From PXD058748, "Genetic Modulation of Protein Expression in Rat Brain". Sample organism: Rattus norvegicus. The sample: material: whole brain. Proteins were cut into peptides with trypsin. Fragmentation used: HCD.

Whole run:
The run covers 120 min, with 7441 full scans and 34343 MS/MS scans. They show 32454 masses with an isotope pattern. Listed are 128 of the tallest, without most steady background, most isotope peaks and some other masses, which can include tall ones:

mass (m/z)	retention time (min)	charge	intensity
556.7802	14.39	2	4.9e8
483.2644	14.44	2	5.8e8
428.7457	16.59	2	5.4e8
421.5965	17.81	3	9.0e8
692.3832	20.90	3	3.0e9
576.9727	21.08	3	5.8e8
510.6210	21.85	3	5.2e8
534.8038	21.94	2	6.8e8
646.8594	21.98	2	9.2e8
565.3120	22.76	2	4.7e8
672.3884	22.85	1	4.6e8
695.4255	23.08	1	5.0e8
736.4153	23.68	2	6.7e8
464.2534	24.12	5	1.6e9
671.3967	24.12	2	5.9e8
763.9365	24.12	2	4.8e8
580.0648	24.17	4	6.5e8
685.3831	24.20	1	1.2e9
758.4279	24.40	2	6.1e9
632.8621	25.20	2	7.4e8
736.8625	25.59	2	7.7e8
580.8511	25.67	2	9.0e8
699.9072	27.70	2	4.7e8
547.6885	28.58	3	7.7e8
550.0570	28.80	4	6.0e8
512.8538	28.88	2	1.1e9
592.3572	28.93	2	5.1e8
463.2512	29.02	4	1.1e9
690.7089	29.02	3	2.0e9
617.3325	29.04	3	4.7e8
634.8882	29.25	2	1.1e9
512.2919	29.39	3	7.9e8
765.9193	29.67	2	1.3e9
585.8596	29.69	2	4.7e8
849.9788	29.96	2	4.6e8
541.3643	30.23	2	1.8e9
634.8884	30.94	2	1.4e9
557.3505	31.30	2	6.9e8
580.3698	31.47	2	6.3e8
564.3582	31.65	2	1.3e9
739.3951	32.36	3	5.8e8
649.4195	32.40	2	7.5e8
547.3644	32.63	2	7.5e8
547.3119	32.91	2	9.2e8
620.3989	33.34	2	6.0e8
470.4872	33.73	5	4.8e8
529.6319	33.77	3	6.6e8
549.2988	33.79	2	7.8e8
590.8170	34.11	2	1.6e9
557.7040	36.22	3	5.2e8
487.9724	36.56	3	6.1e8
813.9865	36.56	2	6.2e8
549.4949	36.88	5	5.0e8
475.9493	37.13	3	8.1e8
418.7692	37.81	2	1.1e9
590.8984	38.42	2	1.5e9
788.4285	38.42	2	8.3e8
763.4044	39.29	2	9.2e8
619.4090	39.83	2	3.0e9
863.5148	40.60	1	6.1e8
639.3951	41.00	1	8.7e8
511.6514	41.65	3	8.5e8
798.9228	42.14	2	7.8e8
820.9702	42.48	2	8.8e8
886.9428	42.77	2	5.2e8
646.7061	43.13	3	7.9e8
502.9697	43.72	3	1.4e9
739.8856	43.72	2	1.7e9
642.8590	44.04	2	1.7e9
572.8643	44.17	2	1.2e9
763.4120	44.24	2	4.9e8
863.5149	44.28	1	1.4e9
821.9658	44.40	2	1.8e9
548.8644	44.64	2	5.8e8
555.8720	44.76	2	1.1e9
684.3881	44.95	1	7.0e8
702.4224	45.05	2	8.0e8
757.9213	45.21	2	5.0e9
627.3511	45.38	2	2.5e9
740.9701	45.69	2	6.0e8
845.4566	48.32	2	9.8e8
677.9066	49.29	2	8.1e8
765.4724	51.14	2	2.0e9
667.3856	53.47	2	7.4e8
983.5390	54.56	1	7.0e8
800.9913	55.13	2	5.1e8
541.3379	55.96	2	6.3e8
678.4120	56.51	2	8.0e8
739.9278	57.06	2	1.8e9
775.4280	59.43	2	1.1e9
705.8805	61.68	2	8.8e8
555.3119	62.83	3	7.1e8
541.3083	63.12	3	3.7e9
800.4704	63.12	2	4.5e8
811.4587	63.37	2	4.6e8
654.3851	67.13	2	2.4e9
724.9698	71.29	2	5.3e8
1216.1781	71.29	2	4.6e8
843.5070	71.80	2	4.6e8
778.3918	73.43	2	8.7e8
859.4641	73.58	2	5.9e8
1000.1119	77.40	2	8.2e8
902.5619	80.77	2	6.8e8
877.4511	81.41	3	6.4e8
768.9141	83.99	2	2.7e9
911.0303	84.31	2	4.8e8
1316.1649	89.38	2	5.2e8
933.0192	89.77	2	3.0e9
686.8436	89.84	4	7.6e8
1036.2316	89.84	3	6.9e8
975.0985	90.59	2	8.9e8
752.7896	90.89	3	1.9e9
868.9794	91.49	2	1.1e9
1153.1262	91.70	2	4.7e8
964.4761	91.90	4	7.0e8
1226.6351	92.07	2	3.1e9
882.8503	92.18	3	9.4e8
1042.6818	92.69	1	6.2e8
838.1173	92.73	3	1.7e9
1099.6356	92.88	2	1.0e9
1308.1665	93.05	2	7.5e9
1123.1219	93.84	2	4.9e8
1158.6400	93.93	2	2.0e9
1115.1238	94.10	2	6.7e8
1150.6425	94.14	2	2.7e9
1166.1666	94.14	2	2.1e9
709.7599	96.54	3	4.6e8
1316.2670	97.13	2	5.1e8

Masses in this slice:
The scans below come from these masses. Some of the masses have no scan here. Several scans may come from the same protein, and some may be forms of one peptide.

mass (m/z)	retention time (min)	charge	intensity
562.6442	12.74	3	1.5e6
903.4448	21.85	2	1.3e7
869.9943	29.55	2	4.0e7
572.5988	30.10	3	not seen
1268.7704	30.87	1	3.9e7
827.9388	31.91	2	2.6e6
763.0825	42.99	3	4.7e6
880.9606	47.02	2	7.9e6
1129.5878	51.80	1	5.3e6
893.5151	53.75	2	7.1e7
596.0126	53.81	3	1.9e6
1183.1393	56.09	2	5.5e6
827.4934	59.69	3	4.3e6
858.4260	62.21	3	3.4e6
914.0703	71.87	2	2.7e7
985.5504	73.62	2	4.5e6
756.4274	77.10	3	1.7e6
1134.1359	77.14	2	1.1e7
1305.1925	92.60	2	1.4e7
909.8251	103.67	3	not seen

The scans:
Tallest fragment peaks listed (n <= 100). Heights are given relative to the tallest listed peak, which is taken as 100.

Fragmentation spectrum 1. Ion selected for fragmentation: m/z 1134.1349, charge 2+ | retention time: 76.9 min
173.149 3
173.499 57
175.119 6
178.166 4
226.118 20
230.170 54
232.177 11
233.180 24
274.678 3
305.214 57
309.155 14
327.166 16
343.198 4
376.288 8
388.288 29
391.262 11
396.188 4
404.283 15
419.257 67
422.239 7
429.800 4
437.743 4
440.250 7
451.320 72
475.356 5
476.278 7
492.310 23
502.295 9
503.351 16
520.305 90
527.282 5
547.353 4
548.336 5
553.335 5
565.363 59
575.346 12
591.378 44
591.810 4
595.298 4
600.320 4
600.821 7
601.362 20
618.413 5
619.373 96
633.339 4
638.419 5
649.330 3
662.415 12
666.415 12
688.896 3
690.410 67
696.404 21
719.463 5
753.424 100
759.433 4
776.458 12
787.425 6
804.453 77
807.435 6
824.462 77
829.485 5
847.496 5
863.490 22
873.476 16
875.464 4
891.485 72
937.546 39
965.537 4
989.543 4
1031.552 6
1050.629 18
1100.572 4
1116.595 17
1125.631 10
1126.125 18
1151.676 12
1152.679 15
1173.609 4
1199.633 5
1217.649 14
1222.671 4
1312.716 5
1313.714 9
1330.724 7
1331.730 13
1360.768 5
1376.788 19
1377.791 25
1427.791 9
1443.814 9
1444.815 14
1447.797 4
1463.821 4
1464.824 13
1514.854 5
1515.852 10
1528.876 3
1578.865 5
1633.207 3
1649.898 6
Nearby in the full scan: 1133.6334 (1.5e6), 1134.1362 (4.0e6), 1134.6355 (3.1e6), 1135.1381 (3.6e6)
Ions assigned:
  451.320 y1 +K[+304.2071]
  565.363 y2 +N
  696.404 y3 +M
  753.424 y4 +G
  824.462 y5 +A
  937.546 y6 +L
  1050.629 y7 +L
  1151.676 y8 +T
  1376.788 y10 +PQ
  688.896 y10++
  1463.821 y11 +S
  419.257 b1 +[+304.2071]-N
  520.305 b2 +T
  619.373 b3 +V
  690.410 b4 +A
  804.453 b5 +N
  891.485 b6 +S
  1116.595 b8 +PQ
  1217.649 b9 +T
  1330.724 b10 +L
  1443.814 b11 +L
  1514.854 b12 +A
  547.353 y2-H2O
  548.336 y2-NH3
  807.435 y5-NH3
  502.295 b2-H2O
  601.362 b3-H2O
  787.425 b5-NH3
  873.476 b6-H2O
  1199.633 b9-H2O
  1312.716 b10-H2O
  391.262 a1
  492.310 a2
  591.378 a3
  662.415 a4
  776.458 a5
  863.490 a6
  1125.631 p-NH3++
  226.118 int. PQ
  309.155 int. PQT-H2O
  327.166 int. PQT
  343.198 int. QTL
  440.250 int. PQTL
  553.335 int. PQTLL
  305.214 tag ion
  1126.125 p-NH3++ 13C
  1152.679 y8 13C
  1377.791 y10 13C
  1444.815 b11 13C
Likeliest peptide: [+304.2071]-NTVANSPQTLLAGMNK[+304.2071]
Probability: 0.99
From: ATP-binding cassette sub-family E member 1 (Abce1, A6IYH8)

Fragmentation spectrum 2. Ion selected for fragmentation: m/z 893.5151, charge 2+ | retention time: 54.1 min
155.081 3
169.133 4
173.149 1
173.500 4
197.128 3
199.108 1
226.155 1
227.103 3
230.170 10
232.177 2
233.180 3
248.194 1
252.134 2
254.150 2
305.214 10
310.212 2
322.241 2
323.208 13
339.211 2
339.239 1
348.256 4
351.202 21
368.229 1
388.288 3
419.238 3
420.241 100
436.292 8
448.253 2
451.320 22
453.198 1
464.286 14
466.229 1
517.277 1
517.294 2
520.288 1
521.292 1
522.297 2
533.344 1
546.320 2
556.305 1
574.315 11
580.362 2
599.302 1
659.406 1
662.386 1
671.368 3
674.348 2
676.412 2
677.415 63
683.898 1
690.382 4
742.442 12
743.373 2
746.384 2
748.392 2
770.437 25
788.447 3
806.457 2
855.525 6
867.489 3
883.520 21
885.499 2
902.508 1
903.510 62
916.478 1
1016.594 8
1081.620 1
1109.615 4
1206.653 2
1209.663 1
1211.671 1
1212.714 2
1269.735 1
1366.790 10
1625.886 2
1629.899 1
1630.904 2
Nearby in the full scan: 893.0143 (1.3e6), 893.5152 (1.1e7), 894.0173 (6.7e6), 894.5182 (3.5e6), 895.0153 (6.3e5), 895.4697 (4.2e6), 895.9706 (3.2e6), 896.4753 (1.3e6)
Ions assigned:
  451.320 y1 +K[+304.2071]
  580.362 y2 +E
  677.415 y3 +P
  806.457 y4 +E
  903.510 y5 +P
  1016.594 y6 +I
  1212.714 y8 +PV
  1269.735 y9 +G
  1366.790 y10 +P
  683.898 y10++
  420.241 b1 +[+304.2071]-D
  517.294 b2 +P
  574.315 b3 +G
  671.368 b4 +P
  770.437 b5 +V
  883.520 b6 +I
  1109.615 b8 +PE
  659.406 y3-H2O
  788.447 y4-H2O
  885.499 y5-H2O
  556.305 b3-H2O
  546.320 a3
  742.442 a5
  855.525 a6
  1081.620 a8
  155.081 int. PG
  169.133 int. PV-CO
  197.128 int. PV
  199.108 int. PE-CO
  227.103 int. PE
  252.134 int. PGP
  254.150 int. GPV
  310.212 int. PVI
  351.202 int. PGPV
  453.198 int. PEPE
  464.286 int. PGPVI
  305.214 tag ion
Likeliest peptide: [+304.2071]-DPGPVIPEPEK[+304.2071]
Probability: 0.99
From: Microtubule-associated protein 6 (Map6, Q63560)

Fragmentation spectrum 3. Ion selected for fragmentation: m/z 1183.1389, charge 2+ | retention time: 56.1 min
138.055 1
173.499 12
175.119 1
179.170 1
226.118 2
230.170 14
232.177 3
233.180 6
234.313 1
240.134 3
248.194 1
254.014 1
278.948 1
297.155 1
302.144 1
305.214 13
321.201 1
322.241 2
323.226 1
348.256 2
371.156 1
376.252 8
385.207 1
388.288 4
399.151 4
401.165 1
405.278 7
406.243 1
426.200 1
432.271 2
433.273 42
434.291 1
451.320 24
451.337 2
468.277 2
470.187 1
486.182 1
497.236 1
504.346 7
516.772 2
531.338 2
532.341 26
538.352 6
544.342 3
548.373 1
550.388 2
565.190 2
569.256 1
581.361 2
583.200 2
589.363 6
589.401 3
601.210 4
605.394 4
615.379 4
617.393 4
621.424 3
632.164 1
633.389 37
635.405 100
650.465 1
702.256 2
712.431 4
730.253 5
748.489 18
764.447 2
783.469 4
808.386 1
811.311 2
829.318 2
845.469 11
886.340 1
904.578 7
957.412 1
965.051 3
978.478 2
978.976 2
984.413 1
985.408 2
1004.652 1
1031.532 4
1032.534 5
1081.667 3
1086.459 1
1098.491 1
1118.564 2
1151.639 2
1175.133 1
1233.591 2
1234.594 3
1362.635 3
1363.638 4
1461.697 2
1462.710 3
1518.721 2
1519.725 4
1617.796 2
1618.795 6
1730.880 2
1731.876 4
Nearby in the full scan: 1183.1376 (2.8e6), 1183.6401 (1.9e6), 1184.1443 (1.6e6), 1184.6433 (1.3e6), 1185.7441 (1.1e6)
Ions assigned:
  451.320 y1 +K[+304.2071]
  538.352 y2 +S
  635.405 y3 +P
  748.489 y4 +I
  904.578 y6 +GV
  433.273 b1 +[+304.2071]-Q
  532.341 b2 +V
  633.389 b3 +T
  845.469 b5 +PD
  1031.532 b7 +GE
  1118.564 b8 +S
  1233.591 b9 +D
  1362.635 b10 +E
  1461.697 b11 +V
  1518.721 b12 +G
  1617.796 b13 +V
  1730.880 b14 +I
  434.291 y1-NH3
  617.393 y3-H2O
  615.379 b3-H2O
  712.431 b4-H2O
  405.278 a1
  504.346 a2
  605.394 a3
  371.156 int. TPDG
  385.207 int. EVGV
  399.151 int. PDGE
  401.165 int. DEVG
  486.182 int. PDGES
  601.210 int. PDGESD
  305.214 tag ion
  1032.534 b7 13C
  1363.638 b10 13C
  1462.710 b11 13C
  1519.725 b12 13C
Likeliest peptide: [+304.2071]-QVTPDGESDEVGVIPSK[+304.2071]
Probability: 0.99
From: Discs large MAGUK scaffold protein 1 (Dlg1, A0A8I6GMS2)

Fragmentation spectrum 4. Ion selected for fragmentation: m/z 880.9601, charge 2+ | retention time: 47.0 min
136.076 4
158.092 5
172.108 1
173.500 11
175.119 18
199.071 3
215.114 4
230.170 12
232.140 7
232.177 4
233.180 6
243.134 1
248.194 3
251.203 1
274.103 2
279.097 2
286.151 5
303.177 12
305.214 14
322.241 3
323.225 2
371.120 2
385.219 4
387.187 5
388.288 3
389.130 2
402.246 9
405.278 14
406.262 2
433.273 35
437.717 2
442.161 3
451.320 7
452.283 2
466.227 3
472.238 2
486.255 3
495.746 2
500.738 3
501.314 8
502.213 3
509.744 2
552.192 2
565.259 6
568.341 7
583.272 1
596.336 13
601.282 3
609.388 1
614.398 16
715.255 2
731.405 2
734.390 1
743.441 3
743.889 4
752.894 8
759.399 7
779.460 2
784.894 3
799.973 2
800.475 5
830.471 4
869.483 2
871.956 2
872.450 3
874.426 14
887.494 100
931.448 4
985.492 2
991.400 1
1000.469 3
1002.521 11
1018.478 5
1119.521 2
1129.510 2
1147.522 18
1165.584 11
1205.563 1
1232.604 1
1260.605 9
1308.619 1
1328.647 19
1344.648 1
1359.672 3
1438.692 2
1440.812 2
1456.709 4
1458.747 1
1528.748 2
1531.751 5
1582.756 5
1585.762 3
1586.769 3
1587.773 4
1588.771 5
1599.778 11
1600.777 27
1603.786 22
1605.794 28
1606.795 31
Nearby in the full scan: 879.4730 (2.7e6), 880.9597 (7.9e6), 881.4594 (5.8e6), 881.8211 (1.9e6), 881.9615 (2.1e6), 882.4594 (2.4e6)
Ions assigned:
  175.119 y1 +R
  232.140 y2 +G
  303.177 y3 +A
  402.246 y4 +V
  501.314 y5 +V
  614.398 y6 +I
  743.441 y7 +E
  830.471 y8 +S
  887.494 y9 +G
  1002.521 y10 +D
  1165.584 y11 +Y
  1328.647 y12 +Y
  433.273 b1 +[+304.2071]-Q
  596.336 b2 +Y
  759.399 b3 +Y
  874.426 b4 +D
  931.448 b5 +G
  1018.478 b6 +S
  1147.522 b7 +E
  1260.605 b8 +I
  1359.672 b9 +V
  1458.747 b10 +V
  158.092 y1-NH3
  215.114 y2-NH3
  286.151 y3-NH3
  385.219 y4-NH3
  869.483 y9-H2O
  985.492 y10-NH3
  1000.469 b6-H2O
  1129.510 b7-H2O
  405.278 a1
  568.341 a2
  731.405 a3
  1119.521 a7
  1232.604 a8
  871.956 p-H2O++
  872.450 p-NH3++
  243.134 int. EI
  274.103 int. GSE
  279.097 int. YD
  387.187 int. GSEI
  389.130 int. DGSE
  442.161 int. YYD
  136.076 Imm-Y
  305.214 tag ion
Likeliest peptide: [+304.2071]-QYYDGSEIVVAGR
Probability: 0.99
From: Inter-alpha-trypsin inhibitor heavy chain H1 (Itih1, B2RYM3)

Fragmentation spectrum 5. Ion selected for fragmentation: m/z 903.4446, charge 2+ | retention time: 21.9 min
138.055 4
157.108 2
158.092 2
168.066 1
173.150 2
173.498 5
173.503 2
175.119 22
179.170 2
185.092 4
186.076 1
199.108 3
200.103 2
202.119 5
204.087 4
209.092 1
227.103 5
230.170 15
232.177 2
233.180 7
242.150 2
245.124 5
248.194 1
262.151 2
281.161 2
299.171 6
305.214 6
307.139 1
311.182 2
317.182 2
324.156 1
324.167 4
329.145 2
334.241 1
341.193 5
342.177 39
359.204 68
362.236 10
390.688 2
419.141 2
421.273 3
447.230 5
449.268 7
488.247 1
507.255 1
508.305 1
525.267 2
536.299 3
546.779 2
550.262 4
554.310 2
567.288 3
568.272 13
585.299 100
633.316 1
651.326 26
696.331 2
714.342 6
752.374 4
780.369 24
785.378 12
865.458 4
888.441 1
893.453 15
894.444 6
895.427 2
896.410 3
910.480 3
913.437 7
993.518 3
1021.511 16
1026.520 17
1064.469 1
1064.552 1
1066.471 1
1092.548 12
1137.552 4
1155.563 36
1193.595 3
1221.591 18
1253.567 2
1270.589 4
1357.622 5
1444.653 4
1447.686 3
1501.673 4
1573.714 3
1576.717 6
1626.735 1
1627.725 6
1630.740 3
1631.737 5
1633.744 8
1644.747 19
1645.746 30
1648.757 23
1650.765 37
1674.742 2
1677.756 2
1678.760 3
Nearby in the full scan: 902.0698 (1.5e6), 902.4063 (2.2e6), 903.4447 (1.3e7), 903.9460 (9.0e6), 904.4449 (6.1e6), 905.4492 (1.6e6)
Ions assigned:
  175.119 y1 +R
  262.151 y2 +S
  359.204 y3 +P
  488.247 y4 +E
  585.299 y5 +P
  714.342 y6 +E
  785.378 y7 +A
  913.437 y8 +Q
  1026.520 y9 +L
  1155.563 y10 +E
  1270.589 y11 +D
  1357.622 y12 +S
  1444.653 y13 +S
  362.236 b1 +[+304.2071]-G
  449.268 b2 +S
  536.299 b3 +S
  651.326 b4 +D
  780.369 b5 +E
  893.453 b6 +L
  1021.511 b7 +Q
  1092.548 b8 +A
  1221.591 b9 +E
  1447.686 b11 +PE
  157.108 y1-H2O
  158.092 y1-NH3
  245.124 y2-NH3
  341.193 y3-H2O
  342.177 y3-NH3
  567.288 y5-H2O
  568.272 y5-NH3
  696.331 y6-H2O
  895.427 y8-H2O
  896.410 y8-NH3
  1137.552 y10-H2O
  1253.567 y11-NH3
  633.316 b4-H2O
  334.241 a1
  421.273 a2
  508.305 a3
  752.374 a5
  865.458 a6
  993.518 a7
  1064.552 a8
  1193.595 a9
  894.444 p-H2O++
  185.092 int. PS
  199.108 int. EP-CO
  200.103 int. QA
  209.092 int. EP-H2O
  227.103 int. EP
  242.150 int. LQ
  324.156 int. PEP
  329.145 int. QAE
  419.141 int. SSDE
  305.214 tag ion
Likeliest peptide: [+304.2071]-GSSDELQAEPEPSR
Probability: 0.99
From: Discs large MAGUK scaffold protein 1 (Dlg1, A0A8I6GMS2)

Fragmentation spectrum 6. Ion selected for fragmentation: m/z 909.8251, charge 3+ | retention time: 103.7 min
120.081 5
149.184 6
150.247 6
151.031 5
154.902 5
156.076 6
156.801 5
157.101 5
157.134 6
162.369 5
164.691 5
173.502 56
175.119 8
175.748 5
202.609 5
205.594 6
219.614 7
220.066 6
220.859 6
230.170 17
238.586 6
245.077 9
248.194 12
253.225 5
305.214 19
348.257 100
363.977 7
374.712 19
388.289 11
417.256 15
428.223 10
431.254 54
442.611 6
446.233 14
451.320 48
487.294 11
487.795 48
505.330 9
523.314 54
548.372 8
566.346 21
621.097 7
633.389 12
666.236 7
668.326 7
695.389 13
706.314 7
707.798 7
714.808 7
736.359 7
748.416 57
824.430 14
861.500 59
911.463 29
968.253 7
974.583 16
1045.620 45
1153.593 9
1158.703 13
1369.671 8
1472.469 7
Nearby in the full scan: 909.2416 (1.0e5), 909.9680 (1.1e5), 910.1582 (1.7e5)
Ions assigned:
  451.320 y1 +K[+304.2071]
  566.346 y2 +D
  695.389 y3 +E
  824.430 y4 +E
  911.463 y5 +S
  1153.593 y7 +EL
  505.330 b2 +[+304.2071]-SL
  633.389 b3 +Q
  748.416 b4 +D
  861.500 b5 +I
  974.583 b6 +I
  1045.620 b7 +A
  1158.703 b8 +I
  305.214 tag ion
Likeliest peptide: [+304.2071]-SLQDIIAILGMDELSEEDK[+304.2071]
Probability: 0.99
From: ATP synthase F(1) complex catalytic subunit beta, mitochondrial (Atp5f1b, P10719)

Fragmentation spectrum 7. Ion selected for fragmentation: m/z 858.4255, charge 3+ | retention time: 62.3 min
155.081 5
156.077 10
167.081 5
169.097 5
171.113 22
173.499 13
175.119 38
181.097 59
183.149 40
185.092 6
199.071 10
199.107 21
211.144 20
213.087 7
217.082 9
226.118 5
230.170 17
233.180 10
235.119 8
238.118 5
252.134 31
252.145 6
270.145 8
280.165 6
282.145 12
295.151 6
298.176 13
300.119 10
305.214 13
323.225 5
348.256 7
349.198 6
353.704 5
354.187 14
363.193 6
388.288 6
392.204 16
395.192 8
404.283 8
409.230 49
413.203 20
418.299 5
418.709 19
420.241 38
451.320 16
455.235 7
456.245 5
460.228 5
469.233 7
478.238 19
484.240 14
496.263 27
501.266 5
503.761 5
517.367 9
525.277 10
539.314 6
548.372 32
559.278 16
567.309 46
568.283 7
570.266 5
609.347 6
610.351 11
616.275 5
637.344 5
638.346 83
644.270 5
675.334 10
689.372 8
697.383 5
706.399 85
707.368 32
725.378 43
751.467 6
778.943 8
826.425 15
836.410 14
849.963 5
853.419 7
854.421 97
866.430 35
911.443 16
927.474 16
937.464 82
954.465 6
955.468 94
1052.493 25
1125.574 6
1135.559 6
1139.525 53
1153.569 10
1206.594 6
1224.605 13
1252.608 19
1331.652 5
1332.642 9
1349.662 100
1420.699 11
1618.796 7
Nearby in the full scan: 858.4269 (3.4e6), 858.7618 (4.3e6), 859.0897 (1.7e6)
Ions assigned:
  175.119 y1 +R
  409.230 y3 +PH
  496.263 y4 +S
  609.347 y5 +L
  706.399 y6 +P
  353.704 y6++
  866.430 y7 +C[+57.0215]
  937.464 y8 +A
  469.233 y8++
  1052.493 y9 +D
  1139.525 y10 +S
  570.266 y10++
  1252.608 y11 +L
  1349.662 y12 +P
  675.334 y12++
  1420.699 y13 +A
  1618.796 y15 +PT
  420.241 b1 +[+304.2071]-D
  567.309 b2 +F
  638.346 b3 +A
  725.378 b4 +S
  854.421 b5 +E
  955.468 b6 +T
  1153.569 b8 +PT
  1224.605 b9 +A
  295.151 y2-NH3
  392.204 y3-NH3
  689.372 y6-NH3
  460.228 y8-H2O++
  1331.652 y12-H2O
  1332.642 y12-NH3
  707.368 b4-H2O
  836.410 b5-H2O
  1135.559 b8-H2O
  1206.594 b9-H2O
  539.314 a2
  610.351 a3
  697.383 a4
  826.425 a5
  927.474 a6
  1125.574 a8
  167.081 int. SP-H2O
  169.097 int. AP
  171.113 int. TP-CO
  181.097 int. TP-H2O
  183.149 int. PL-CO
  185.092 int. SP
  199.071 int. SE-H2O
  199.107 int. TP
  211.144 int. PL
  217.082 int. SE
  235.119 int. PH
  252.134 int. PTA-H2O
  270.145 int. PTA
  280.165 int. PLS-H2O
  298.176 int. PLS
  413.203 int. PLSD
  484.240 int. PLSDA
  644.270 int. PLSDAC[+57.0215]
  305.214 tag ion
Likeliest peptide: [+304.2071]-DFASETPTAPLSDAC[+57.0215]PLSPHR
Probability: 0.99
From: Myosin phosphatase Rho interacting protein (Mprip, A0A0G2JUR5)

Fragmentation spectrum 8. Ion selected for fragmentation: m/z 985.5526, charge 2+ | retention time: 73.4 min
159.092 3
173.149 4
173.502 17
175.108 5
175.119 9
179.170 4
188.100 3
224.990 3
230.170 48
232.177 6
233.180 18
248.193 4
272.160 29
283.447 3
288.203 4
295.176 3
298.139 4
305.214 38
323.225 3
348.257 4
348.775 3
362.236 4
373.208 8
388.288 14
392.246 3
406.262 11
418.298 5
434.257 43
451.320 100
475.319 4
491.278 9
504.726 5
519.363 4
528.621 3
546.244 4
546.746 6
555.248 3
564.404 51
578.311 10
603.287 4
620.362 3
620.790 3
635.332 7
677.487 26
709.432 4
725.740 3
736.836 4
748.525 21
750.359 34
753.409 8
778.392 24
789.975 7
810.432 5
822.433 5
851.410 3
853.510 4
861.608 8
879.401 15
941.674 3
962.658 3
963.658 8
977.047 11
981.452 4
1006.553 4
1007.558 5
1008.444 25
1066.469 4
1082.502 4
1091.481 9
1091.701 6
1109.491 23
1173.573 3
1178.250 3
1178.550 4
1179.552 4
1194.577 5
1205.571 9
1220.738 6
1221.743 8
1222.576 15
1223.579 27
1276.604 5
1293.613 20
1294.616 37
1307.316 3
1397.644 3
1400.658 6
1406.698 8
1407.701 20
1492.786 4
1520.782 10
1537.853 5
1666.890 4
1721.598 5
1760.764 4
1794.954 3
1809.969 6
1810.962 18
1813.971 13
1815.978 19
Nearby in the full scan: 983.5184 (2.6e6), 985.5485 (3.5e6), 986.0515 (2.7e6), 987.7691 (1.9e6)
Ions assigned:
  451.320 y1 +K[+304.2071]
  564.404 y2 +L
  677.487 y3 +L
  748.525 y4 +A
  861.608 y5 +L
  962.658 y6 +T
  1091.701 y7 +E
  1220.738 y8 +E
  434.257 b1 +[+304.2071]-E
  491.278 b2 +G
  578.311 b3 +S
  635.332 b4 +G
  750.359 b5 +D
  879.401 b6 +E
  1008.444 b7 +E
  1109.491 b8 +T
  1222.576 b9 +L
  1293.613 b10 +A
  1406.698 b11 +L
  1091.481 b8-H2O
  406.262 a1
  851.410 a6
  1194.577 a9
  305.214 tag ion
  1221.743 y8 13C
Likeliest peptide: [+304.2071]-EGSGDEETLALLK[+304.2071]
Probability: 0.99
From: HECT domain E3 ubiquitin protein ligase 4 (Hectd4, A0A8I5ZZM0)

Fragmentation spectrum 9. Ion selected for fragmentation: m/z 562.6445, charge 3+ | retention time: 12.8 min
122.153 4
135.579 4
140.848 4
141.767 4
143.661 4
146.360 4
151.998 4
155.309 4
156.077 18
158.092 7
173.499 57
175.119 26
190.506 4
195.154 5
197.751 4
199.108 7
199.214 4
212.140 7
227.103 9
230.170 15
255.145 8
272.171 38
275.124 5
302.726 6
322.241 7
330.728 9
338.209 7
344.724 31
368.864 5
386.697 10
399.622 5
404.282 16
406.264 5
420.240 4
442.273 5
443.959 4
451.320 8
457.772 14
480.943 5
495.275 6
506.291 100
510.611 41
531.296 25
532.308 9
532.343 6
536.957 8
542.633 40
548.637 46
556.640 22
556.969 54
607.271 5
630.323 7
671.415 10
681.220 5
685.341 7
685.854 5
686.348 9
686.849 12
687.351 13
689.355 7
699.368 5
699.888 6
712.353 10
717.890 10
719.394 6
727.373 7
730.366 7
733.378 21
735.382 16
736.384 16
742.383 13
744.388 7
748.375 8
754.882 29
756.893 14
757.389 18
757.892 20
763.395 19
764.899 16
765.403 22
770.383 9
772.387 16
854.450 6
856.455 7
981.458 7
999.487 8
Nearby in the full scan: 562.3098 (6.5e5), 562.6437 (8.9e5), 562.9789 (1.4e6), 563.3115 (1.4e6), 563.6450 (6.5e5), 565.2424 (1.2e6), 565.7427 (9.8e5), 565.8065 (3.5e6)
Ions assigned:
  175.119 y1 +R
  272.171 y2 +P
  772.387 y6
  386.697 y6++
  404.282 b1 +[+304.2071]-V
  532.343 b2 +Q
  344.724 b3++ +R
  457.772 b5++ +PE
  158.092 y1-NH3
  255.145 y2-NH3
  981.458 y8-NH3
  671.415 b3-NH3
  699.368 b9-NH3++
  556.640 p-H2O+++
  556.969 p-NH3+++
Likeliest peptide: [+304.2071]-VQRPEPSC[+57.0215]RPR
Probability: 0.99
From: Microtubule-associated protein 6 (Map6, Q63560)

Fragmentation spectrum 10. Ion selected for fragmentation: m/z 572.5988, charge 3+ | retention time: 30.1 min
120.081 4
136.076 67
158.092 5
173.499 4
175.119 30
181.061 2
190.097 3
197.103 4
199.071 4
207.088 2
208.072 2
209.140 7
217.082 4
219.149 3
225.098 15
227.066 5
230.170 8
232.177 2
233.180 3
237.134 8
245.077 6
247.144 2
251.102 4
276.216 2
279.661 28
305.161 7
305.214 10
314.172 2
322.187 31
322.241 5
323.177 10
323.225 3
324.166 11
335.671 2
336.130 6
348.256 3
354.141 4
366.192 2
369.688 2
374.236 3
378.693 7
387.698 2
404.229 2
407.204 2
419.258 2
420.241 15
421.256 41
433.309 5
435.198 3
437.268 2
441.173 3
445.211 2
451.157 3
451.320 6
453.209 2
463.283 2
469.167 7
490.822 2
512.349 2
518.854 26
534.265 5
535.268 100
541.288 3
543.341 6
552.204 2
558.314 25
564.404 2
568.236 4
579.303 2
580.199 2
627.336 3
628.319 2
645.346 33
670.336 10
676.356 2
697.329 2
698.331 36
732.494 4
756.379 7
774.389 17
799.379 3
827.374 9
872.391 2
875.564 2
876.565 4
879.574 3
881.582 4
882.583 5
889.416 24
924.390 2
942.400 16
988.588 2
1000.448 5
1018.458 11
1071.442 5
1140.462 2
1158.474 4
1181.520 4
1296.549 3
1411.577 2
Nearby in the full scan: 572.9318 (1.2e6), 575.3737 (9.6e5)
Ions assigned:
  175.119 y1 +R
  322.187 y2 +F
  421.256 y3 +V
  558.314 y4 +H
  279.661 y4++
  645.346 y5 +S
  323.177 y5++
  774.389 y6 +E
  387.698 y6++
  889.416 y7 +D
  445.211 y7++
  1018.458 y8 +E
  1181.520 y9 +Y
  1296.549 y10 +D
  420.241 b1 +[+304.2071]-D
  535.268 b2 +D
  698.331 b3 +Y
  827.374 b4 +E
  942.400 b5 +D
  1071.442 b6 +E
  1158.474 b7 +S
  158.092 y1-NH3
  305.161 y2-NH3
  404.229 y3-NH3
  541.288 y4-NH3
  627.336 y5-H2O
  628.319 y5-NH3
  314.172 y5-H2O++
  756.379 y6-H2O
  378.693 y6-H2O++
  872.391 y7-NH3
  1000.448 y8-H2O
  924.390 b5-H2O
  1140.462 b7-H2O
  670.336 a3
  799.379 a4
  197.103 int. SH-CO
  199.071 int. ES-H2O
  207.088 int. SH-H2O
  209.140 int. HV-CO
  217.082 int. ES
  219.149 int. VF-CO
  225.098 int. SH
  227.066 int. ED-H2O
  237.134 int. HV
  245.077 int. ED
  247.144 int. VF
  324.166 int. SHV
  336.130 int. ESH-H2O
  354.141 int. ESH
  453.209 int. ESHV
  469.167 int. DESH
  120.081 Imm-F
  136.076 Imm-Y
  305.214 tag ion
Likeliest peptide: [+304.2071]-DDYEDESHVFR
Probability: 0.99
From: Intracellular hyaluronan-binding protein 4 (Habp4, A1L1K8)

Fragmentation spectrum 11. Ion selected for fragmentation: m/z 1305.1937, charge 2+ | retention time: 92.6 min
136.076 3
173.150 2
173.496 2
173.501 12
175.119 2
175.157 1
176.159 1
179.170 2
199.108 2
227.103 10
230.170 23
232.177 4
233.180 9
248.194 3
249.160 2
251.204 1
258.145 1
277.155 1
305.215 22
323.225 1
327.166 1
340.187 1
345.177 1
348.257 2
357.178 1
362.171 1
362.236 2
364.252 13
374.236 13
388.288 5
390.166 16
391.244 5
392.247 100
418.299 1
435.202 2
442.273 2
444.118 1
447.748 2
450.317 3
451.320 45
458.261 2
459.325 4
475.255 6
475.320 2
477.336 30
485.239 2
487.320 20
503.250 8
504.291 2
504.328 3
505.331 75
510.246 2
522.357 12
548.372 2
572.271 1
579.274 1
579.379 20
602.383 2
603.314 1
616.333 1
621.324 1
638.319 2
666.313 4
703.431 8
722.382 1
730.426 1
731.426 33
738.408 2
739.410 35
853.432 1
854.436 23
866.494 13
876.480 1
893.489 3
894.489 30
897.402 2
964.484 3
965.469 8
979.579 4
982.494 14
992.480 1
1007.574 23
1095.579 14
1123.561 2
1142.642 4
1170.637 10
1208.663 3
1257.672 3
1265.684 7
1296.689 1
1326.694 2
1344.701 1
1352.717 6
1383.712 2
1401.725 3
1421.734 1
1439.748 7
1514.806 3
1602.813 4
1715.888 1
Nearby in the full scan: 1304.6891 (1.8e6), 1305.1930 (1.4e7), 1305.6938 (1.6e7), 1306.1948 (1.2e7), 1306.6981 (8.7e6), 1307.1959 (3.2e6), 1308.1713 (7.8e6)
Ions assigned:
  451.320 y1 +K[+304.2071]
  522.357 y2 +A
  579.379 y3 +G
  739.410 y4 +C[+57.0215]
  854.436 y5 +D
  982.494 y6 +Q
  1095.579 y7 +L
  1208.663 y8 +L
  1265.684 y9 +G
  1352.717 y10 +S
  1439.748 y11 +S
  1602.813 y12 +Y
  1715.888 y13 +L
  392.247 b1 +[+304.2071]-S
  505.331 b2 +L
  602.383 b3 +P
  731.426 b4 +E
  894.489 b5 +Y
  1007.574 b6 +L
  1170.637 b7 +Y
  1257.672 b8 +S
  1344.701 b9 +S
  1401.725 b10 +G
  1514.806 b11 +L
  722.382 y4-NH3
  964.484 y6-H2O
  965.469 y6-NH3
  1421.734 y11-H2O
  487.320 b2-H2O
  876.480 b5-H2O
  1326.694 b9-H2O
  1383.712 b10-H2O
  364.252 a1
  477.336 a2
  703.431 a4
  866.494 a5
  979.579 a6
  1142.642 a7
  1296.689 p-NH3++
  199.108 int. PE-CO
  227.103 int. PE
  249.160 int. YL-CO
  258.145 int. SGL
  277.155 int. YL
  340.187 int. LPE
  345.177 int. SSGL
  357.178 int. LQD
  390.166 int. PEY
  503.250 int. LPEY
  666.313 int. PEYLY
  136.076 Imm-Y
  305.215 tag ion
Likeliest peptide: [+304.2071]-SLPEYLYSSGLLQDC[+57.0215]GAK[+304.2071]
Probability: 0.99
From: Acyl-coenzyme A thioesterase MBLAC2 (Mblac2, D4A249)

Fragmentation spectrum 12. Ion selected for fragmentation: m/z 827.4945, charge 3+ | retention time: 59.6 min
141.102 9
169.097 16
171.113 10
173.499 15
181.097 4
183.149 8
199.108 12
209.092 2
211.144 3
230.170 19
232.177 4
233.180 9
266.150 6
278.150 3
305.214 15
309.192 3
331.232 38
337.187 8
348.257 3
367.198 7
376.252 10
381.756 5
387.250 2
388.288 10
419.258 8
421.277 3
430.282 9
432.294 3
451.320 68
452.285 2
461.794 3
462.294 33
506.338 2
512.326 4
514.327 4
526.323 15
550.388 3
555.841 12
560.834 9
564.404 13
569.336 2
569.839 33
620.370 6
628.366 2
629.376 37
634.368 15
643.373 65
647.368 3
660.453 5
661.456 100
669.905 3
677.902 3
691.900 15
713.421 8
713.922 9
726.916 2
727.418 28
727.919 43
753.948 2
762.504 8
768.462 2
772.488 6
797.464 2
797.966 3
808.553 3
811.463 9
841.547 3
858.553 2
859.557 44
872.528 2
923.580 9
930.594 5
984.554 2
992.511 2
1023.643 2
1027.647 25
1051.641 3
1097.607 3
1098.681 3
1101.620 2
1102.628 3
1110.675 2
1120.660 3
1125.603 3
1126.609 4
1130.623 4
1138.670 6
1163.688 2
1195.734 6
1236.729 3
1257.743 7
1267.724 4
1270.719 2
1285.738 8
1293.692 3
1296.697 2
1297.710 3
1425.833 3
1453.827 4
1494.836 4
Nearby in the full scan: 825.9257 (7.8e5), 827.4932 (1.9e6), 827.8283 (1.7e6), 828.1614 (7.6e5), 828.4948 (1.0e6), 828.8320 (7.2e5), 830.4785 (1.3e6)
Ions assigned:
  451.320 y1 +K[+304.2071]
  564.404 y2 +L
  661.456 y3 +P
  331.232 y3++
  762.504 y4 +T
  381.756 y4++
  859.557 y5 +P
  430.282 y5++
  930.594 y6 +A
  1027.647 y7 +P
  514.327 y7++
  1098.681 y8 +A
  1195.734 y9 +P
  376.252 b1 +[+304.2071]-A
  808.553 b2 +K[+304.2071]
  923.580 b3 +D
  462.294 b3++
  1051.641 b4 +Q
  526.323 b4++
  1138.670 b5 +S
  569.839 b5++
  1285.738 b6 +F
  643.373 b6++
  691.900 b7++ +P
  1453.827 b8 +A
  727.418 b8++
  811.463 b10++ +PA
  841.547 y5-H2O
  421.277 y5-H2O++
  1120.660 b5-H2O
  560.834 b5-H2O++
  1267.724 b6-H2O
  634.368 b6-H2O++
  348.257 a1
  1023.643 a4
  1110.675 a5
  1257.743 a6
  1425.833 a8
  141.102 int. PA-CO
  169.097 int. PA
  171.113 int. PT-CO
  181.097 int. PT-H2O
  183.149 int. PL-CO
  199.108 int. PT
  211.144 int. PL
  266.150 int. PAP
  337.187 int. PAPA
  367.198 int. PAPT
  305.214 tag ion
  727.919 b8++ 13C
Likeliest peptide: [+304.2071]-AK[+304.2071]DQSFPAPAPTPLK[+304.2071]
Probability: 0.99
From: Microtubule-associated protein 6 (Map6, Q63560)

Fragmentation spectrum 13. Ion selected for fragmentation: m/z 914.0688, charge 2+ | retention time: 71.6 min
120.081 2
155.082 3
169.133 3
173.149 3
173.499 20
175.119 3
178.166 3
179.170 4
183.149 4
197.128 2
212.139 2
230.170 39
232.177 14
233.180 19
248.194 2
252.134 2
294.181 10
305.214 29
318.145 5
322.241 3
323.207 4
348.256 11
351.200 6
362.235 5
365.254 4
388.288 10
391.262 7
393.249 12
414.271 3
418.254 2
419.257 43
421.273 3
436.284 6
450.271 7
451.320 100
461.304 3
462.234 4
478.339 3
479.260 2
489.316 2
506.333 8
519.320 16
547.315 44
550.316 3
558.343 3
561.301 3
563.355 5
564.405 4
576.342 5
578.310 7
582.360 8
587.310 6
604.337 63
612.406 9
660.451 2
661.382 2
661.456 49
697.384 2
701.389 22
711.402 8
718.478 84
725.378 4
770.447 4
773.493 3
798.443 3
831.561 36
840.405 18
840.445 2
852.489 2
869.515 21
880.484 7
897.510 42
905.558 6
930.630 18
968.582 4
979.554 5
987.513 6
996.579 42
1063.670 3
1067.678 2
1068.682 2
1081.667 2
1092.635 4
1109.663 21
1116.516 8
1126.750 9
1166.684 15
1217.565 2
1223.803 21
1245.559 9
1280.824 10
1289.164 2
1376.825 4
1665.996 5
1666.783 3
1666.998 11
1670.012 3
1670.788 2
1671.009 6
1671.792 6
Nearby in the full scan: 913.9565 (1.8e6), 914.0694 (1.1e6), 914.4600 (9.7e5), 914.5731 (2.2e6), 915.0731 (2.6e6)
Ions assigned:
  451.320 y1 +K[+304.2071]
  564.405 y2 +I
  661.456 y3 +P
  718.478 y4 +G
  831.561 y5 +L
  930.630 y6 +V
  1126.750 y8 +PV
  1223.803 y9 +P
  612.406 y9++
  1280.824 y10 +G
  419.257 b1 +[+304.2071]-N
  547.315 b2 +Q
  604.337 b3 +G
  701.389 b4 +P
  798.443 b5 +P
  897.510 b6 +V
  996.579 b7 +V
  1109.663 b8 +L
  1166.684 b9 +G
  1376.825 b11 +PI
  587.310 b3-NH3
  880.484 b6-NH3
  979.554 b7-NH3
  1092.635 b8-NH3
  391.262 a1
  519.320 a2
  576.342 a3
  770.447 a5
  869.515 a6
  968.582 a7
  1081.667 a8
  905.558 p-NH3++
  155.082 int. GP
  169.133 int. PV-CO
  197.128 int. PV
  252.134 int. GPP
  294.181 int. PPV
  351.200 int. GPPV
  393.249 int. PPVV
  506.333 int. PPVVL
  563.355 int. PPVVLG
  305.214 tag ion
Likeliest peptide: [+304.2071]-NQGPPVVLGPIK[+304.2071]
Probability: 0.99
From: Microtubule-associated protein 6 (Map6, Q63560)

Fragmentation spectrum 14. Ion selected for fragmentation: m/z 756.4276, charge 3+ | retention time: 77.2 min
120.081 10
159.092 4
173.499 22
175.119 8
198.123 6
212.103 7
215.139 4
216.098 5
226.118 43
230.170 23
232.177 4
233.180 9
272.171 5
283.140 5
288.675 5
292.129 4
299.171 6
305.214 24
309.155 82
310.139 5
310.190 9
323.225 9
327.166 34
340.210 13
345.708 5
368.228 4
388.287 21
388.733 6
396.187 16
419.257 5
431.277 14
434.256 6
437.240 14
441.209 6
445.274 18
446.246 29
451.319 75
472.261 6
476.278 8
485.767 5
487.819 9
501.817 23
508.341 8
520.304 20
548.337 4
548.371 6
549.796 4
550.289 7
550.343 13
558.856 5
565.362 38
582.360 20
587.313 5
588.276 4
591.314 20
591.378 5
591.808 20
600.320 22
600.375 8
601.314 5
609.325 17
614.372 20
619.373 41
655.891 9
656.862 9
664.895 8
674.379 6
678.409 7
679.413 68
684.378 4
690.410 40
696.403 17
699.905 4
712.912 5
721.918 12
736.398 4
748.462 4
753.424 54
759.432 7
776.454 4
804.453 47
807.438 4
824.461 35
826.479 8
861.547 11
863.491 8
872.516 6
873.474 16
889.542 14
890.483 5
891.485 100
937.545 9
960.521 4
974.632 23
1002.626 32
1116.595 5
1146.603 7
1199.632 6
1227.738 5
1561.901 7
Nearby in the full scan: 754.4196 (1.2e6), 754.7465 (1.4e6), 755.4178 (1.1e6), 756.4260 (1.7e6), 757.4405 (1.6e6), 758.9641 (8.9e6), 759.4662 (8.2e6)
Same neutral mass as scan 1, at another charge and at about the same time. Shared peaks include that scan's b6, b8, y1, y2, y3, y4, y5 and y6.
Ions assigned:
  451.319 y1 +K[+304.2071]
  565.362 y2 +N
  696.403 y3 +M
  753.424 y4 +G
  824.461 y5 +A
  937.545 y6 +L
  419.257 b1 +[+304.2071]-N
  520.304 b2 +T
  619.373 b3 +V
  690.410 b4 +A
  804.453 b5 +N
  891.485 b6 +S
  1116.595 b8 +PQ
  548.337 y2-NH3
  736.398 y4-NH3
  807.438 y5-NH3
  873.474 b6-H2O
  1199.632 b9-H2O
  591.378 a3
  776.454 a5
  863.491 a6
  309.155 int. PQT-H2O
  327.166 int. PQT
  305.214 tag ion
Likeliest peptide: [+304.2071]-NTVANSPQTLLAGMNK[+304.2071]
Probability: 0.99
From: ATP-binding cassette sub-family E member 1 (Abce1, A6IYH8)

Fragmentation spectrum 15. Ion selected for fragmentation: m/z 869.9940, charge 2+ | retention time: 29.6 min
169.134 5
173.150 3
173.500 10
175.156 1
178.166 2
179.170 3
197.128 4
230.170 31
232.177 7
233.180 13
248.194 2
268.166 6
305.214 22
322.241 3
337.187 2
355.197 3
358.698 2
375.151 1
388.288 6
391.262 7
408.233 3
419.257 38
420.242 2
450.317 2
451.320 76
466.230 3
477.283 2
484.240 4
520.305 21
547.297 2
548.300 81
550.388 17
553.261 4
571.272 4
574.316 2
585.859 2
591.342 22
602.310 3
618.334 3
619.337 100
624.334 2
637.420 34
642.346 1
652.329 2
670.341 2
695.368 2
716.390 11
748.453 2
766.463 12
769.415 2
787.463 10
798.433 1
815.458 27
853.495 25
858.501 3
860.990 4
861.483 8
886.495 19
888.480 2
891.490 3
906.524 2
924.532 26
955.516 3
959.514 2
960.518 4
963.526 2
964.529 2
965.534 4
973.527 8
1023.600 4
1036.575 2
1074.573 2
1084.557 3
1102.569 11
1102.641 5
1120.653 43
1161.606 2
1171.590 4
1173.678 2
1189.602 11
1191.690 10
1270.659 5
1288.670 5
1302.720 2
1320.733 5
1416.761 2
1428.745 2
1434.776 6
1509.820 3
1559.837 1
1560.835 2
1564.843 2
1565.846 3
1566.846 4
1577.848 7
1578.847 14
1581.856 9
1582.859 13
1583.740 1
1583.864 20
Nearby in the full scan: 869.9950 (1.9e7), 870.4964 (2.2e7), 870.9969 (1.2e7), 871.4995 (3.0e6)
Ions assigned:
  451.320 y1 +K[+304.2071]
  550.388 y2 +V
  637.420 y3 +S
  766.463 y4 +E
  853.495 y5 +S
  924.532 y6 +A
  1023.600 y7 +V
  1120.653 y8 +P
  1191.690 y9 +A
  1320.733 y10 +E
  419.257 b1 +[+304.2071]-N
  548.300 b2 +E
  619.337 b3 +A
  716.390 b4 +P
  815.458 b5 +V
  886.495 b6 +A
  973.527 b7 +S
  1102.569 b8 +E
  1189.602 b9 +S
  1288.670 b10 +V
  748.453 y4-H2O
  906.524 y6-H2O
  1102.641 y8-H2O
  1173.678 y9-H2O
  1302.720 y10-H2O
  602.310 b3-NH3
  798.433 b5-NH3
  955.516 b7-H2O
  1084.557 b8-H2O
  1171.590 b9-H2O
  1270.659 b10-H2O
  391.262 a1
  520.305 a2
  591.342 a3
  787.463 a5
  858.501 a6
  1074.573 a8
  1161.606 a9
  860.990 p-H2O++
  861.483 p-NH3++
  169.134 int. PV-CO
  197.128 int. PV
  268.166 int. APV
  355.197 int. PVAS
  375.151 int. ASES
  484.240 int. PVASE
  571.272 int. PVASES
  305.214 tag ion
Likeliest peptide: [+304.2071]-NEAPVASESVK[+304.2071]
Probability: 0.99
From: Microtubule-associated protein 6 (Map6, Q63560)

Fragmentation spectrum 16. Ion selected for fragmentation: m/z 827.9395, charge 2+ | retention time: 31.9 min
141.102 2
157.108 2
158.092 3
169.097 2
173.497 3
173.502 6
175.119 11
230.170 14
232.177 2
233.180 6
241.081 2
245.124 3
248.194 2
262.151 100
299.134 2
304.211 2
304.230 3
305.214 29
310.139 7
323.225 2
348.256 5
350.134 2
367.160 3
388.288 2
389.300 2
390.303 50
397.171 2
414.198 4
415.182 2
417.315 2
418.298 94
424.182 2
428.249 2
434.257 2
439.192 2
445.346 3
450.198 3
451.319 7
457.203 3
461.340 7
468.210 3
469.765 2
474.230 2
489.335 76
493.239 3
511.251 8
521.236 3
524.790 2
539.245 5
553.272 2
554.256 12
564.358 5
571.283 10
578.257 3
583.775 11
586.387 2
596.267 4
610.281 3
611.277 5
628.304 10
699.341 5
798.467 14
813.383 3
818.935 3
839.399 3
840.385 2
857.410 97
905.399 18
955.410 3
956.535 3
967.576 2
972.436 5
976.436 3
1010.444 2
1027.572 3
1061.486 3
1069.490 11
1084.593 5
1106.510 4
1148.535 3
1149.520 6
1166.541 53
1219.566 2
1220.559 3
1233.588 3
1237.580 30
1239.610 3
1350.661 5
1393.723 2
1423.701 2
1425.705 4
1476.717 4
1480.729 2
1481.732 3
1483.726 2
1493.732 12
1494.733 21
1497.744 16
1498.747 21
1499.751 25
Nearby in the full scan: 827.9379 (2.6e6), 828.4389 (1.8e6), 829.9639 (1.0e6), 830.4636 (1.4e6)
Ions assigned:
  175.119 y1 +R
  262.151 y2 +S
  474.230 y4 +PD
  571.283 y5 +P
  628.304 y6 +G
  699.341 y7 +A
  857.410 y9 +GT
  972.436 y10 +D
  1069.490 y11 +P
  1166.541 y12 +P
  583.775 y12++
  1237.580 y13 +A
  418.298 b1 +[+304.2071]-I
  489.335 b2 +A
  586.387 b3 +P
  798.467 b5 +PD
  956.535 b7 +GT
  1027.572 b8 +A
  1084.593 b9 +G
  1393.723 b12 +PPD
  157.108 y1-H2O
  158.092 y1-NH3
  245.124 y2-NH3
  457.203 y4-NH3
  553.272 y5-H2O
  554.256 y5-NH3
  611.277 y6-NH3
  839.399 y9-H2O
  840.385 y9-NH3
  955.410 y10-NH3
  1148.535 y12-H2O
  1149.520 y12-NH3
  1219.566 y13-H2O
  1220.559 y13-NH3
  390.303 a1
  461.340 a2
  818.935 p-H2O++
  141.102 int. AP-CO
  169.097 int. AP
  310.139 int. PPD
  367.160 int. PPDG
  397.171 int. PPDS
  468.210 int. PPDGT
  539.245 int. PPDGTA
  305.214 tag ion
Likeliest peptide: [+304.2071]-IAPPDGTAGPPDSR
Probability: 0.99
From: HECT domain E3 ubiquitin protein ligase 4 (Hectd4, A0A8I5ZZM0)

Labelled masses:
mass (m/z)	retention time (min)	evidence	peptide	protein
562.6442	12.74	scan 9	[+304.2071]-VQRPEPSC[+57.0215]RPR	Map6
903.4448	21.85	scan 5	[+304.2071]-GSSDELQAEPEPSR	Dlg1
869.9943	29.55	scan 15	[+304.2071]-NEAPVASESVK[+304.2071]	Map6
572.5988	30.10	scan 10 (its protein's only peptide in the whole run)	[+304.2071]-DDYEDESHVFR	Habp4 (rests on one peptide)
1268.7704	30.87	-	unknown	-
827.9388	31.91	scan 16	[+304.2071]-IAPPDGTAGPPDSR	Hectd4
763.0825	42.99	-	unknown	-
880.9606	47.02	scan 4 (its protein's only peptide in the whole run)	[+304.2071]-QYYDGSEIVVAGR	Itih1 (rests on one peptide)
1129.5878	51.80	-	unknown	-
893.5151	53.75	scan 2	[+304.2071]-DPGPVIPEPEK[+304.2071]	Map6
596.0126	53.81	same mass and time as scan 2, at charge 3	[+304.2071]-DPGPVIPEPEK[+304.2071]	Map6
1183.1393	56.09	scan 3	[+304.2071]-QVTPDGESDEVGVIPSK[+304.2071]	Dlg1
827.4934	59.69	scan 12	[+304.2071]-AK[+304.2071]DQSFPAPAPTPLK[+304.2071]	Map6
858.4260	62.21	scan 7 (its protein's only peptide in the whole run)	[+304.2071]-DFASETPTAPLSDAC[+57.0215]PLSPHR	Mprip (rests on one peptide)
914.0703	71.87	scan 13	[+304.2071]-NQGPPVVLGPIK[+304.2071]	Map6
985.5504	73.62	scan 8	[+304.2071]-EGSGDEETLALLK[+304.2071]	Hectd4
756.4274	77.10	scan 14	[+304.2071]-NTVANSPQTLLAGMNK[+304.2071]	Abce1
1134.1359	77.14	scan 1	[+304.2071]-NTVANSPQTLLAGMNK[+304.2071]	Abce1
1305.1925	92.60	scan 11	[+304.2071]-SLPEYLYSSGLLQDC[+57.0215]GAK[+304.2071]	Mblac2
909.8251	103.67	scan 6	[+304.2071]-SLQDIIAILGMDELSEEDK[+304.2071]	Atp5f1b

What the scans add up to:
- Scans 2, 9, 12, 13 and 15: 5 peptides of Microtubule-associated protein 6 (Map6, Q63560). These scans cover residues 128-138, 754-779, 802-812 and 875-886 of its 952 residues.
- Scans 3 and 5: 2 peptides of Discs large MAGUK scaffold protein 1 (Dlg1, A0A8I6GMS2). These scans cover residues 39-52 and 545-561 of its 834 residues.
- Scans 8 and 16: 2 peptides of HECT domain E3 ubiquitin protein ligase 4 (Hectd4, A0A8I5ZZM0). These scans cover residues 200-212 and 4454-4467 of its 4506 residues.